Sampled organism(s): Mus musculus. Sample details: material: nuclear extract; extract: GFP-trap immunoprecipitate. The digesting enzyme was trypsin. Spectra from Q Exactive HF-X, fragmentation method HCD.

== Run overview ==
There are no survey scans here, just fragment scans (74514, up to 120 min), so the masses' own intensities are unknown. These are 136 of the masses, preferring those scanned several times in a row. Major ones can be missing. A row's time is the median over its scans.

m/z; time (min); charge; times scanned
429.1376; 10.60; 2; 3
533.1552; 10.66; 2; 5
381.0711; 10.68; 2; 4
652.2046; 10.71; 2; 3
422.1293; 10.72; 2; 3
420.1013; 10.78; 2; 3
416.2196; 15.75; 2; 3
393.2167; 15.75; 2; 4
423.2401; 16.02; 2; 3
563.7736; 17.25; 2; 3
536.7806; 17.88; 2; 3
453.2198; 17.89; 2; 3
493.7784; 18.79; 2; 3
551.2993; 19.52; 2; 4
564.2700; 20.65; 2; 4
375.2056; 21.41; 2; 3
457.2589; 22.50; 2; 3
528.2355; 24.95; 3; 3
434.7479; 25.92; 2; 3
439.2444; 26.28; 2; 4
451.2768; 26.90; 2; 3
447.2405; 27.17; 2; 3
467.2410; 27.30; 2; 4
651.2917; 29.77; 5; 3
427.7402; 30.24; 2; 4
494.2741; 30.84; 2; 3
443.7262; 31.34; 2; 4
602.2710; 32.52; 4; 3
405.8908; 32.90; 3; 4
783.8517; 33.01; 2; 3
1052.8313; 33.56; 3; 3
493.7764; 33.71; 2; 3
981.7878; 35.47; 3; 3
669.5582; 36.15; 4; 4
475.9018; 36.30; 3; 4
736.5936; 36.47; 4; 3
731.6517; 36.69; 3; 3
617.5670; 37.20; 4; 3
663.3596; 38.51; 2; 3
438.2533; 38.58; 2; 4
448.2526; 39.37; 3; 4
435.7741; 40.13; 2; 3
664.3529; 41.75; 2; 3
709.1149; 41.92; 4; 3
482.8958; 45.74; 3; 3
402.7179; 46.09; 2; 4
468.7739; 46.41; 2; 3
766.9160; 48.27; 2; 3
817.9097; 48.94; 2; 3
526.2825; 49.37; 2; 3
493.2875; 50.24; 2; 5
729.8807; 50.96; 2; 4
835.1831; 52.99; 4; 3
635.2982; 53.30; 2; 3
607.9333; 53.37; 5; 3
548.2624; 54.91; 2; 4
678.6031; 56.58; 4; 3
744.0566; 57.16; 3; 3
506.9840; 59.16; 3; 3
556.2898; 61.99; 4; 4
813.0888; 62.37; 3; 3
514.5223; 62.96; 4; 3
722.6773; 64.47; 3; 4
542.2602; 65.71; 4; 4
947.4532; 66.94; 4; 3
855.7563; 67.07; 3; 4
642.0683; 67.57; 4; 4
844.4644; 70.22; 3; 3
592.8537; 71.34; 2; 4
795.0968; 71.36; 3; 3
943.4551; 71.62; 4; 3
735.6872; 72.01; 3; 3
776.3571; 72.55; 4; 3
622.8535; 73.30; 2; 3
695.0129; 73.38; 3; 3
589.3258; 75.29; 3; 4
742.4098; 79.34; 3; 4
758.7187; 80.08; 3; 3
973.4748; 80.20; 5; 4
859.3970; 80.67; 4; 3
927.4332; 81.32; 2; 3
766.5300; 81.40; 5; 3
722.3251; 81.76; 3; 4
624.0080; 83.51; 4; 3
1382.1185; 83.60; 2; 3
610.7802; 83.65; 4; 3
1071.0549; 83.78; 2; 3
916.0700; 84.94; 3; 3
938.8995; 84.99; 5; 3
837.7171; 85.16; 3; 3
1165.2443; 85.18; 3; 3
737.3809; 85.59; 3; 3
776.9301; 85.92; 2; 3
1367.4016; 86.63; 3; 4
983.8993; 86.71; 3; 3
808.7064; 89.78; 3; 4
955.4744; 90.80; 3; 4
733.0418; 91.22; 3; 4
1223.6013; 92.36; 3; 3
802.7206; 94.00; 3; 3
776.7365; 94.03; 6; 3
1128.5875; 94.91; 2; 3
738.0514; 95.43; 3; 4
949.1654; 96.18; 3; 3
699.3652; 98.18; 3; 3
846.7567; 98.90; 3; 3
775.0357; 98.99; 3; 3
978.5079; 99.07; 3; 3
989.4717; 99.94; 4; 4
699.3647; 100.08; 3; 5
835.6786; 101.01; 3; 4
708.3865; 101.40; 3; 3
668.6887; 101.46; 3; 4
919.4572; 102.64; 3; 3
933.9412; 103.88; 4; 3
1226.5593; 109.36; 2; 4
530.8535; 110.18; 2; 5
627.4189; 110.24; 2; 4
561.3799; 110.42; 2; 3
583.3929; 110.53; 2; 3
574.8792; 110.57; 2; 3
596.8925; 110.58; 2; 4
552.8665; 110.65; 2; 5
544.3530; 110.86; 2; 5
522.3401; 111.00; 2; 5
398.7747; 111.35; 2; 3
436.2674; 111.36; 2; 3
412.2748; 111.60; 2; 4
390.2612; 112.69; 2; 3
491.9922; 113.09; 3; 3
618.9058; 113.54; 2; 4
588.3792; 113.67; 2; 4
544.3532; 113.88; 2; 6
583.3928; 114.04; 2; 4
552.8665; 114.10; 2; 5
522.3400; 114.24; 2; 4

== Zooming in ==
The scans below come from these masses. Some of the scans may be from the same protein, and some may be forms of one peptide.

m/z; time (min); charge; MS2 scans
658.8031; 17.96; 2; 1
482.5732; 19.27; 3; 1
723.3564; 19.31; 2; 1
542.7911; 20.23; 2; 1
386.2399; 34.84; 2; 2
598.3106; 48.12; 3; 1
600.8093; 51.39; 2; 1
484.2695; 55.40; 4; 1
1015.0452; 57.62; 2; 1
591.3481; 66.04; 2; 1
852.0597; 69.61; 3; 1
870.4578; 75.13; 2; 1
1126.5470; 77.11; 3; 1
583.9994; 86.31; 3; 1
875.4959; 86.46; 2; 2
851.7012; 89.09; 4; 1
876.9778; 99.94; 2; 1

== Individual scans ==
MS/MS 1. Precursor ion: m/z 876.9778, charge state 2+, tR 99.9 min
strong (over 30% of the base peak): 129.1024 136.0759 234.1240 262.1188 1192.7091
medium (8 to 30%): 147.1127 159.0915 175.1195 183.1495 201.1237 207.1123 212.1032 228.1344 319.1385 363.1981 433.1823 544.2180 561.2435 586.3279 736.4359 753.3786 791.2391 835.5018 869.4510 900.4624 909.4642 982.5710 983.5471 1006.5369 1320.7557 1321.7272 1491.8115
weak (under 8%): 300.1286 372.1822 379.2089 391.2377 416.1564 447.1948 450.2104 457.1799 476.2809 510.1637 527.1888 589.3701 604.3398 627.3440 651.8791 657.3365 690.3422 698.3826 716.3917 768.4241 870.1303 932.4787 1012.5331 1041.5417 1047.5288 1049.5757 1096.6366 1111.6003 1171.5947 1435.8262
Proposed sequence: NFGNQPIFVFLLSTR
Probability: 0.99
Source protein: Chromodomain-helicase-DNA-binding protein 1-like (Chd1l, Q9CXF7)
Annotation: 175.1195 [y1] | 363.1981 [y3] | 476.2809 [y4] | 589.3701 [y5] | 736.4359 [y6] | 835.5018 [y7] | 982.5710 [y8] | 1192.7091 [y10] | 1320.7557 [y11] | 1491.8115 [y13] | 262.1188 [b2] | 319.1385 [b3] | 433.1823 [b4] | 561.2435 [b5] | 651.8791 [y11-H2O++] | 416.1564 [b4-NH3] | 544.2180 [b5-NH3] | 753.3786 [b7-H2O] | 234.1240 [a2] | 201.1237 [int(LS)] | 300.1286 [int(GNQ)] | 447.1948 [int(FGNQ)]

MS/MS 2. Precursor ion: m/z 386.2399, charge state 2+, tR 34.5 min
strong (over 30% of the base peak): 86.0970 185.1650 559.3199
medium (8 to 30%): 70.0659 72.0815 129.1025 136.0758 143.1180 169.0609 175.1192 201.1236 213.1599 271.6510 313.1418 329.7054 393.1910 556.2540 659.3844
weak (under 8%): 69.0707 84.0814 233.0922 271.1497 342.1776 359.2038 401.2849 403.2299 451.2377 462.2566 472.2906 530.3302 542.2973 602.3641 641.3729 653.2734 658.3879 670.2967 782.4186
Proposed sequence: IVSLPSR
Probability: 0.99
Source protein: DNA topoisomerase 2-binding protein 1 (Topbp1, Q6ZQF0)
Annotation: 175.1192 [y1] | 359.2038 [y3] | 472.2906 [y4] | 559.3199 [y5] | 658.3879 [y6] | 213.1599 [b2] | 342.1776 [y3-NH3] | 542.2973 [y5-NH3] | 271.6510 [y5-NH3++] | 185.1650 [a2] | 201.1236 [int(SL)] | 70.0659 [immonium P] | 72.0815 [immonium V] | 86.0970 [immonium L/I]

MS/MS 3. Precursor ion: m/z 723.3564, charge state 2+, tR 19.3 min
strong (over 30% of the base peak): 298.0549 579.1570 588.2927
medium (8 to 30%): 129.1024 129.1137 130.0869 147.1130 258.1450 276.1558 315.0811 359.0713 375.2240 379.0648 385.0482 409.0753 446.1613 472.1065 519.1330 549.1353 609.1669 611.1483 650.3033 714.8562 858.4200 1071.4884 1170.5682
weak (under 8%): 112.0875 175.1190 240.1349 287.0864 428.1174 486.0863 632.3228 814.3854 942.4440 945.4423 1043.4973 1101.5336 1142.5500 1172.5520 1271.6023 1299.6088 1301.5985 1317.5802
Proposed sequence: MGRKDPEQEVEK
Probability: 0.99
Source protein: Serrate RNA effector molecule homolog (Srrt, Q99MR6)
Annotation: 147.1130 [y1] | 276.1558 [y2] | 375.2240 [y3] | 632.3228 [y5] | 858.4200 [y7] | 1101.5336 [y9] | 588.2927 [b5] | 814.3854 [b7] | 942.4440 [b8] | 1071.4884 [b9] | 1170.5682 [b10] | 1299.6088 [b11] | 650.3033 [b11++] | 129.1024 [y1-H2O] | 130.0869 [y1-NH3] | 258.1450 [y2-H2O] | 1043.4973 [a9] | 1271.6023 [a11] | 112.0875 [immonium R-NH3] | 129.1137 [immonium R]

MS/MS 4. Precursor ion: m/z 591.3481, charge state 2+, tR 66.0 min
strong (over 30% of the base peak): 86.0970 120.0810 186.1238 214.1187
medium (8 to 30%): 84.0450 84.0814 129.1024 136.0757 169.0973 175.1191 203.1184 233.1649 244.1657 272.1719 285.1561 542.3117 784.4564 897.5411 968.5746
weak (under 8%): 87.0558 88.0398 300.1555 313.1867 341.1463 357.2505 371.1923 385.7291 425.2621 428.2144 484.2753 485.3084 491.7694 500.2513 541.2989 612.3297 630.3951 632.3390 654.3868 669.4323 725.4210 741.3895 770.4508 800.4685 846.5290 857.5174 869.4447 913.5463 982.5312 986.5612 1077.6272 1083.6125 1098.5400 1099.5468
Proposed sequence: NVALDALQLPK
Probability: 0.99
Source protein: F-box and leucine-rich repeat protein 18 (Fbxl18, E9PYR1)
Annotation: 244.1657 [y2] | 357.2505 [y3] | 485.3084 [y4] | 669.4323 [y6] | 784.4564 [y7] | 897.5411 [y8] | 968.5746 [y9] | 214.1187 [b2] | 285.1561 [b3] | 129.1024 [y1-H2O] | 87.0558 [a1] | 186.1238 [a2] | 300.1555 [int(ALD)] | 313.1867 [int(ALQ)] | 371.1923 [int(ALDA)] | 428.2144 [int(DALQ)] | 84.0450 [immonium Q-NH3] | 84.0814 [immonium K-NH3] | 86.0970 [immonium L/I] | 88.0398 [immonium D]

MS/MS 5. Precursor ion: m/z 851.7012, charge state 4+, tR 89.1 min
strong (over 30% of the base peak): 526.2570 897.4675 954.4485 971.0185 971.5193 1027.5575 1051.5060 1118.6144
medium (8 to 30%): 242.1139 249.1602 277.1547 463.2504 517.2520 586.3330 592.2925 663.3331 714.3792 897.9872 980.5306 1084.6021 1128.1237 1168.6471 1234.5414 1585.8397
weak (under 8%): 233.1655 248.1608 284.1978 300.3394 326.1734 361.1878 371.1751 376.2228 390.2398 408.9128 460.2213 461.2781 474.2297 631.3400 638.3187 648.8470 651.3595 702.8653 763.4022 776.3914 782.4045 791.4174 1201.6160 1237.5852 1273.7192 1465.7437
Proposed sequence: LYLAVLSDRTPENLHAFLISVPGSFAESGATK
Probability: 0.90
Source protein: F-box and leucine-rich repeat protein 18 (Fbxl18, E9PYR1)
Annotation: 248.1608 [y2] | 376.2228 [y4] | 463.2504 [y5] | 592.2925 [y6] | 663.3331 [y7] | 954.4485 [y10] | 1051.5060 [y11] | 526.2570 [y11++] | 1237.5852 [y13] | 277.1547 [b2] | 390.2398 [b3] | 461.2781 [b4] | 1585.8397 [b14] | 897.4675 [b16++] | 971.0185 [b17++] | 1027.5575 [b18++] | 517.2520 [y11-H2O++] | 1118.6144 [b20-H2O++] | 1168.6471 [b21-NH3++] | 249.1602 [a2] | 242.1139 [int(PGS)] | 284.1978 [int(LAV)] | 460.2213 [int(PGSFA)] | 971.5193 [b17++ 13C]

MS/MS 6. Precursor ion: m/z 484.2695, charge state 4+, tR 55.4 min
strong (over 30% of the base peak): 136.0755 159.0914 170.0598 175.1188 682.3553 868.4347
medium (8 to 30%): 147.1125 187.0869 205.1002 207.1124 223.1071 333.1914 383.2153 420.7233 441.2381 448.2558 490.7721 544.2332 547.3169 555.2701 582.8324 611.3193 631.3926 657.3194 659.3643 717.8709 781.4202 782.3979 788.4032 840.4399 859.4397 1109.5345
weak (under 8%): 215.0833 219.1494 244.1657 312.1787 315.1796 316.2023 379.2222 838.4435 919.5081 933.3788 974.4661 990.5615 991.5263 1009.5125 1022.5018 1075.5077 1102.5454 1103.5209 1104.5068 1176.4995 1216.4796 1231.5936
Proposed sequence: DKGQDLLALVVAQHRDR
Probability: 0.99
Source protein: Chromodomain-helicase-DNA-binding protein 1-like (Chd1l, Q9CXF7)
Annotation: 175.1188 [y1] | 782.3979 [y6] | 441.2381 [y7++] | 490.7721 [y8++] | 547.3169 [y9++] | 582.8324 [y10++] | 544.2332 [b5] | 657.3194 [b6]

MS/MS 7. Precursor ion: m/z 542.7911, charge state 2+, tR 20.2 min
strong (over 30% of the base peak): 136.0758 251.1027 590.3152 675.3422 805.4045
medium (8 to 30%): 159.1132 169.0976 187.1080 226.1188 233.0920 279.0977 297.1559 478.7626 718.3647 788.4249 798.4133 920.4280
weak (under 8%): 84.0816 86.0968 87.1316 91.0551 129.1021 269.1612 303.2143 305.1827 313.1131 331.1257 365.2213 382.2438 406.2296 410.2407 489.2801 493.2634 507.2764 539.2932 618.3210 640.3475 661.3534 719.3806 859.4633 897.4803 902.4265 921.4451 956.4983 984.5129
Proposed sequence: AGPALGEGERK
Probability: 0.99
Source protein: Serrate RNA effector molecule homolog (Srrt, Q99MR6)
Annotation: 303.2143 [y2] | 489.2801 [y4] | 618.3210 [y5] | 675.3422 [y6] | 788.4249 [y7] | 859.4633 [y8] | 478.7626 [y9++] | 507.2764 [y10++] | 226.1188 [b3] | 297.1559 [b4] | 410.2407 [b5] | 129.1021 [y1-H2O] | 921.4451 [b10-NH3] | 269.1612 [a4] | 382.2438 [a5] | 84.0816 [immonium K-NH3] | 86.0968 [immonium L/I]

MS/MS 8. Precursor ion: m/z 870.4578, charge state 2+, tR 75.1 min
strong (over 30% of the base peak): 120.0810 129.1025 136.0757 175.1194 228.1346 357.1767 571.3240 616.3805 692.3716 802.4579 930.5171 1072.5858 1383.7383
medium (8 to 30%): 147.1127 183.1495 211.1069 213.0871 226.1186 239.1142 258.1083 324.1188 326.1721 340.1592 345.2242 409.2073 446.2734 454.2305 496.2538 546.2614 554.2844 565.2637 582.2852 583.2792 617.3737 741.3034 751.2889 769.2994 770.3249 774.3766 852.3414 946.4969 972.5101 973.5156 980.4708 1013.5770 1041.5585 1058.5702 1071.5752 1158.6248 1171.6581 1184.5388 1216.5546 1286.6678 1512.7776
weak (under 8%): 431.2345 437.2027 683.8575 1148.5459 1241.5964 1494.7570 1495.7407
Proposed sequence: VQEPDLQQWGLTGIR
Probability: 0.99
Source protein: Chromodomain-helicase-DNA-binding protein 1-like (Chd1l, Q9CXF7)
Annotation: 175.1194 [y1] | 345.2242 [y3] | 446.2734 [y4] | 616.3805 [y6] | 802.4579 [y7] | 930.5171 [y8] | 1058.5702 [y9] | 1171.6581 [y10] | 1383.7383 [y12] | 692.3716 [y12++] | 1512.7776 [y13] | 228.1346 [b2] | 357.1767 [b3] | 454.2305 [b4] | 1041.5585 [y9-NH3] | 683.8575 [y12-NH3++] | 1494.7570 [y13-H2O] | 1495.7407 [y13-NH3] | 211.1069 [b2-NH3] | 437.2027 [b4-NH3] | 213.0871 [int(PD)] | 258.1083 [int(QE)] | 326.1721 [int(PDL)] | 582.2852 [int(PDLQQ)]

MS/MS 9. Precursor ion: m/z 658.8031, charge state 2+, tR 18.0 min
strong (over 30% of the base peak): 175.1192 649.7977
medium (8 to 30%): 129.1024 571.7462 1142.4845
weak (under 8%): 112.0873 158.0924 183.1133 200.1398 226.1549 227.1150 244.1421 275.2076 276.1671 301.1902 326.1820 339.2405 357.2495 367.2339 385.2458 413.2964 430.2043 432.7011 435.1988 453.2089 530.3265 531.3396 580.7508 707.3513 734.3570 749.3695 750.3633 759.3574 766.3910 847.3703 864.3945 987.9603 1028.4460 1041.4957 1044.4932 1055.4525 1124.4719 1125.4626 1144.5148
Proposed sequence: SRGEYRDYDR
Probability: 0.99
Source protein: Serrate RNA effector molecule homolog (Srrt, Q99MR6)
Annotation: 175.1192 [y1] | 453.2089 [y3] | 244.1421 [b2] | 430.2043 [b4] | 749.3695 [b6] | 864.3945 [b7] | 432.7011 [b7++] | 1142.4845 [b9] | 571.7462 [b9++] | 158.0924 [y1-NH3] | 435.1988 [y3-H2O] | 1055.4525 [y8-H2O] | 227.1150 [b2-NH3] | 847.3703 [b7-NH3] | 1124.4719 [b9-H2O] | 1125.4626 [b9-NH3] | 649.7977 [p-H2O++] | 112.0873 [immonium R-NH3]

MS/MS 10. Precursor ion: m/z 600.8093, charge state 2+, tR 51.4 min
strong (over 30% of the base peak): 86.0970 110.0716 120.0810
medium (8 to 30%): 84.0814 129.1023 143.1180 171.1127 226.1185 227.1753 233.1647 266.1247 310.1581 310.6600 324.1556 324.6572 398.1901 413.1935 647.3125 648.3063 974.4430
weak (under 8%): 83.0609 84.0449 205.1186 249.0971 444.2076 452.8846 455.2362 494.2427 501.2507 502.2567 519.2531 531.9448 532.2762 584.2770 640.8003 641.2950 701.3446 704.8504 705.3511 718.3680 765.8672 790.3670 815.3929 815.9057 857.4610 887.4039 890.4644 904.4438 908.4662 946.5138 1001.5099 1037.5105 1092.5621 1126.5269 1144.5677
Proposed sequence: ILSPEELEDR
Probability: 0.90
Source protein: Chromodomain-helicase-DNA-binding protein 1-like (Chd1l, Q9CXF7)
Annotation: 532.2762 [y4] | 790.3670 [y6] | 887.4039 [y7] | 444.2076 [y7++] | 974.4430 [y8] | 227.1753 [b2] | 84.0449 [immonium E-H2O] | 86.0970 [immonium L/I]

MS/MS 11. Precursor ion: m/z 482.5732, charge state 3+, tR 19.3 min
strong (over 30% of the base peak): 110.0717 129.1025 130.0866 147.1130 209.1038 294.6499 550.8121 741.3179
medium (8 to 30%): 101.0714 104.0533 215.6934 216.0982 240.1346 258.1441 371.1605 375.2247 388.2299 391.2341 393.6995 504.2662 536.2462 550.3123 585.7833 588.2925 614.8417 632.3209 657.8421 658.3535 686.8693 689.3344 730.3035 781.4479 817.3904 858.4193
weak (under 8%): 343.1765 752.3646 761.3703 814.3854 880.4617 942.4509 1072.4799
The same neutral mass as scan 3, in a different charge state and at about the same time. Recurring here: that scan's b5, b7, b8, y1, y3, y5 and y7.
Proposed sequence: MGRKDPEQEVEK
Probability: 0.99
Source protein: Serrate RNA effector molecule homolog (Srrt, Q99MR6)
Annotation: 147.1130 [y1] | 375.2247 [y3] | 504.2662 [y4] | 632.3209 [y5] | 761.3703 [y6] | 858.4193 [y7] | 657.8421 [y11++] | 588.2925 [b5] | 294.6499 [b5++] | 343.1765 [b6++] | 814.3854 [b7] | 942.4509 [b8] | 536.2462 [b9++] | 585.7833 [b10++] | 129.1025 [y1-H2O] | 130.0866 [y1-NH3] | 258.1441 [y2-H2O] | 101.0714 [immonium Q] | 104.0533 [immonium M]

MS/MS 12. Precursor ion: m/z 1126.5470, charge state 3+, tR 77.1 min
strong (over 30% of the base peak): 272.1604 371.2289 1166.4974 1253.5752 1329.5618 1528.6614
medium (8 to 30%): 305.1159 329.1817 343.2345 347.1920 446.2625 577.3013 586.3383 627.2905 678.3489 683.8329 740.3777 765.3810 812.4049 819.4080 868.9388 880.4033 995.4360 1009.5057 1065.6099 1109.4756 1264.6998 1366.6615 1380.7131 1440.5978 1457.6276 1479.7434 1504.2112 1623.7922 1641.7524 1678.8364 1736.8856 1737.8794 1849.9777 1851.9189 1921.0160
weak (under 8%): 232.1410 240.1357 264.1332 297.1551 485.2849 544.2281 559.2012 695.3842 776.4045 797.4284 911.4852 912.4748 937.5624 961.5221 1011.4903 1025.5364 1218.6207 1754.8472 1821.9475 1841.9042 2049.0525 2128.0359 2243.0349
Proposed sequence: SALVPAERLQQADEDLLAQYGNDDSTMVEAK
Probability: 0.99
Source protein: DNA topoisomerase 2-binding protein 1 (Topbp1, Q6ZQF0)
Annotation: 347.1920 [y3] | 446.2625 [y4] | 577.3013 [y5] | 678.3489 [y6] | 765.3810 [y7] | 880.4033 [y8] | 995.4360 [y9] | 1109.4756 [y10] | 1166.4974 [y11] | 1329.5618 [y12] | 1457.6276 [y13] | 1528.6614 [y14] | 1641.7524 [y15] | 1754.8472 [y16] | 1504.2112 [y27++] | 272.1604 [b3] | 371.2289 [b4] | 937.5624 [b9] | 1065.6099 [b10] | 1264.6998 [b12] | 1623.7922 [b15] | 812.4049 [b15++] | 1736.8856 [b16] | 868.9388 [b16++] | 1849.9777 [b17] | 1921.0160 [b18] | 2049.0525 [b19] | 329.1817 [y3-H2O] | 1440.5978 [y13-NH3] | 343.2345 [a4] | 695.3842 [int(PAERLQ)] | 1737.8794 [b16 13C]

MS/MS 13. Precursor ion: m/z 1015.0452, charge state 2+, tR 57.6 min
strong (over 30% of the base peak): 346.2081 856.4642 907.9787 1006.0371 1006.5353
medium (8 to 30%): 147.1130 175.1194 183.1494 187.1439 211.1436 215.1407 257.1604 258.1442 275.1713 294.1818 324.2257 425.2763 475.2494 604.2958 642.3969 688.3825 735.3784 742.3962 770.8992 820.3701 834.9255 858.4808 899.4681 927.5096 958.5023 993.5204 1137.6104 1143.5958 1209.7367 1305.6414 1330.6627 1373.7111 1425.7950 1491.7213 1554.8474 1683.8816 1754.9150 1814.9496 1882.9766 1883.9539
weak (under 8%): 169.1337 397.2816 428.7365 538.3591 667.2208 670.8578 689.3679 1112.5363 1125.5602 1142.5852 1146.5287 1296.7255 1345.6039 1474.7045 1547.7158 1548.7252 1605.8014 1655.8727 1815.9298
Proposed sequence: LTPLLSVRESLSEEEAQK
Probability: 0.99
Source protein: Serrate RNA effector molecule homolog (Srrt, Q99MR6)
Annotation: 147.1130 [y1] | 275.1713 [y2] | 346.2081 [y3] | 475.2494 [y4] | 604.2958 [y5] | 820.3701 [y7] | 1305.6414 [y11] | 1491.7213 [y13] | 1814.9496 [y16] | 907.9787 [y16++] | 958.5023 [y17++] | 215.1407 [b2] | 425.2763 [b4] | 538.3591 [b5] | 1425.7950 [b13] | 1554.8474 [b14] | 1683.8816 [b15] | 1754.9150 [b16] | 1882.9766 [b17] | 257.1604 [y2-H2O] | 258.1442 [y2-NH3] | 1474.7045 [y13-NH3] | 899.4681 [y16-NH3++] | 294.1818 [b3-H2O] | 187.1439 [a2] | 397.2816 [a4] | 1006.0371 [p-H2O++] | 1006.5353 [p-NH3++] | 183.1494 [int(PL-CO)] | 211.1436 [int(PL)] | 324.2257 [int(PLL)]

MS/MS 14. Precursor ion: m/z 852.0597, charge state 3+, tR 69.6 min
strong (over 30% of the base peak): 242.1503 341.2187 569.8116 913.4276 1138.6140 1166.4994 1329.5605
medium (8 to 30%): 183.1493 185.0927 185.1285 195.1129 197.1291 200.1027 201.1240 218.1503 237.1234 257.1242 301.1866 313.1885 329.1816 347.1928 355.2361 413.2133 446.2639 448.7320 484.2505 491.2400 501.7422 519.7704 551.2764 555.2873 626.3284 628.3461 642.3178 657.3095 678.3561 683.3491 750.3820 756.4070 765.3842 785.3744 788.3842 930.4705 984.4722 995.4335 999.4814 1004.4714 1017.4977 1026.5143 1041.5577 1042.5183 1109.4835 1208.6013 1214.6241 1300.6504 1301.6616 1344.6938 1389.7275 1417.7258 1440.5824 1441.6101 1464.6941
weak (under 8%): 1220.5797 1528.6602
Against scan 12, this peptide measures about 823.46 Da lighter. Recurring here: that scan's y4, y6, y7, y9, y10, y11, y12 and y14. Shifted by that mass: that scan's b10 to 242.1503 (b2 here), b16 to 913.4276 (b8 here), b17 to 1026.5143 (b9 here).
Proposed sequence: LQQADEDLLAQYGNDDSTMVEAK
Probability: 0.98
Source protein: DNA topoisomerase 2-binding protein 1 (Topbp1, Q6ZQF0)
Annotation: 218.1503 [y2] | 347.1928 [y3] | 446.2639 [y4] | 678.3561 [y6] | 765.3842 [y7] | 995.4335 [y9] | 1109.4835 [y10] | 1166.4994 [y11] | 1329.5605 [y12] | 1528.6602 [y14] | 242.1503 [b2] | 913.4276 [b8] | 1026.5143 [b9] | 201.1240 [y2-NH3] | 329.1816 [y3-H2O] | 1440.5824 [y13-NH3] | 313.1885 [int(LAQ)]

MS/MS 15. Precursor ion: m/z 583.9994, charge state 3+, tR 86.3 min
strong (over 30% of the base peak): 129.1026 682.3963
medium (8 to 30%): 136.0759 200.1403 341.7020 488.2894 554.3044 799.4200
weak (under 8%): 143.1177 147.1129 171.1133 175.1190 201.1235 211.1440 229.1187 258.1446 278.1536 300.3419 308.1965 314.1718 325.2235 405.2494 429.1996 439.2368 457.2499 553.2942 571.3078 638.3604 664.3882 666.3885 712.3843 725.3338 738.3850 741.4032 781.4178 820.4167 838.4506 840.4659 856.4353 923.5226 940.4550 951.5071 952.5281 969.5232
Proposed sequence: LGSIAEIDLGVPPPIMK
Probability: 0.99
Source protein: Serrate RNA effector molecule homolog (Srrt, Q99MR6)
Annotation: 147.1129 [y1] | 278.1536 [y2] | 488.2894 [y4] | 682.3963 [y6] | 341.7020 [y6++] | 171.1133 [b2] | 258.1446 [b3] | 571.3078 [b6] | 799.4200 [b8] | 969.5232 [b10] | 129.1026 [y1-H2O] | 553.2942 [b6-H2O] | 666.3885 [b7-H2O] | 951.5071 [b10-H2O] | 143.1177 [a2] | 201.1235 [int(SI)] | 211.1440 [int(PI)] | 229.1187 [int(ID)] | 308.1965 [int(PPI)] | 314.1718 [int(IAE)] | 405.2494 [int(PPPI)] | 429.1996 [int(AEID)] | 439.2368 [int(PPIM)]

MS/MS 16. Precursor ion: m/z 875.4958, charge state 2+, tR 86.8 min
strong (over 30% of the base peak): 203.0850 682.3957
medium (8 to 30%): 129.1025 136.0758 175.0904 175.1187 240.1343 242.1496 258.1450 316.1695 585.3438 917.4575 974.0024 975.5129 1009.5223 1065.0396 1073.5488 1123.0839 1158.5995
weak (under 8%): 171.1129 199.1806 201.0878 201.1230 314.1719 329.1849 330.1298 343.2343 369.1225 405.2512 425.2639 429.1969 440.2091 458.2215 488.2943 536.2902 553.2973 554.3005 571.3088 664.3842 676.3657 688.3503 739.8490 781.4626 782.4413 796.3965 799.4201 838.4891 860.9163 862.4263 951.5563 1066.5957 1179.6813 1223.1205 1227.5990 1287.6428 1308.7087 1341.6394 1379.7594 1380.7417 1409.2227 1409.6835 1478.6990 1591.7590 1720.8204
Same neutral mass as scan 15, in a different charge state. Recurring here: scan 15's b2, b3, b6, b8, y4 and y6.
Proposed sequence: LGSIAEIDLGVPPPIMK
Probability: 0.99
Source protein: Serrate RNA effector molecule homolog (Srrt, Q99MR6)
Annotation: 488.2943 [y4] | 585.3438 [y5] | 682.3957 [y6] | 781.4626 [y7] | 838.4891 [y8] | 1066.5957 [y10] | 1179.6813 [y11] | 1379.7594 [y13] | 171.1129 [b2] | 258.1450 [b3] | 571.3088 [b6] | 799.4201 [b8] | 129.1025 [y1-H2O] | 240.1343 [b3-H2O] | 553.2973 [b6-H2O] | 314.1719 [int(IAE)] | 329.1849 [int(GSIA)] | 405.2512 [int(PPPI)] | 429.1969 [int(AEID)] | 536.2902 [int(PPPIM)]

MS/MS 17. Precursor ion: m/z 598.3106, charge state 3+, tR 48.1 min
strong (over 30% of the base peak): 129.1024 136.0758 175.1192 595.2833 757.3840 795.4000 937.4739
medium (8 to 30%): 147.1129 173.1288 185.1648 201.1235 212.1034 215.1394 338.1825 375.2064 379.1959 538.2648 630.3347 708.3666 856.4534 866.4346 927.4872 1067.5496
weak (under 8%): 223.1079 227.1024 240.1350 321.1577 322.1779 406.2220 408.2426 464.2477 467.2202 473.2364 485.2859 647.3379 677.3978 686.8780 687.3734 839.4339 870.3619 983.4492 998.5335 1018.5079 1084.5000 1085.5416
Proposed sequence: KQSELNGVAASLGAEYR
Probability: 0.99
Source protein: DNA topoisomerase 2-binding protein 1 (Topbp1, Q6ZQF0)
Annotation: 175.1192 [y1] | 338.1825 [y2] | 467.2202 [y3] | 538.2648 [y4] | 595.2833 [y5] | 708.3666 [y6] | 795.4000 [y7] | 866.4346 [y8] | 937.4739 [y9] | 473.2364 [b4] | 757.3840 [b7] | 379.1959 [b7++] | 856.4534 [b8] | 927.4872 [b9] | 464.2477 [b9++] | 998.5335 [b10] | 321.1577 [y2-NH3] | 240.1350 [b2-NH3] | 839.4339 [b8-NH3] | 1067.5496 [b11-H2O] | 173.1288 [int(SL-CO)] | 201.1235 [int(SL)] | 136.0758 [immonium Y]

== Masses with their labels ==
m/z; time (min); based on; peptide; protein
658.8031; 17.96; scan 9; SRGEYRDYDR; Srrt
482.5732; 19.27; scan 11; MGRKDPEQEVEK; Srrt
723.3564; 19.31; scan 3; MGRKDPEQEVEK; Srrt
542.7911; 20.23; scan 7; AGPALGEGERK; Srrt
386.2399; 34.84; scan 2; IVSLPSR; Topbp1
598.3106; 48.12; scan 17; KQSELNGVAASLGAEYR; Topbp1
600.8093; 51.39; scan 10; ILSPEELEDR; Chd1l
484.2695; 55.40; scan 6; DKGQDLLALVVAQHRDR; Chd1l
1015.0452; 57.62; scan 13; LTPLLSVRESLSEEEAQK; Srrt
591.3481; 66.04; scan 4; NVALDALQLPK; Fbxl18
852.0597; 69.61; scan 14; LQQADEDLLAQYGNDDSTMVEAK; Topbp1
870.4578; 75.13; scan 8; VQEPDLQQWGLTGIR; Chd1l
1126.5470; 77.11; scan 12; SALVPAERLQQADEDLLAQYGNDDSTMVEAK; Topbp1
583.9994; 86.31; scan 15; LGSIAEIDLGVPPPIMK; Srrt
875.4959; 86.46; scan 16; LGSIAEIDLGVPPPIMK; Srrt
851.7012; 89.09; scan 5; LYLAVLSDRTPENLHAFLISVPGSFAESGATK; Fbxl18
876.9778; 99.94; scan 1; NFGNQPIFVFLLSTR; Chd1l

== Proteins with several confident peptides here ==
- Scans 1, 6, 8 and 10: 4 peptides of Chromodomain-helicase-DNA-binding protein 1-like (Chd1l, Q9CXF7). These scans cover residues 25-39, 402-416, 639-648 and 797-813 of its 900 residues.
- Scans 2, 12, 14 and 17: 4 peptides of DNA topoisomerase 2-binding protein 1 (Topbp1, Q6ZQF0). These scans cover residues 473-503, 585-591 and 921-937 of its 1515 residues.
- Scans 3, 7, 9, 11, 13, 15 and 16: 5 peptides of Serrate RNA effector molecule homolog (Srrt, Q99MR6). These scans cover residues 51-60, 134-150, 291-301 and 669-698 of its 875 residues.
- Scans 4 and 5: 2 peptides of F-box and leucine-rich repeat protein 18 (Fbxl18, E9PYR1). These scans cover residues 302-333 and 342-352 of its 771 residues.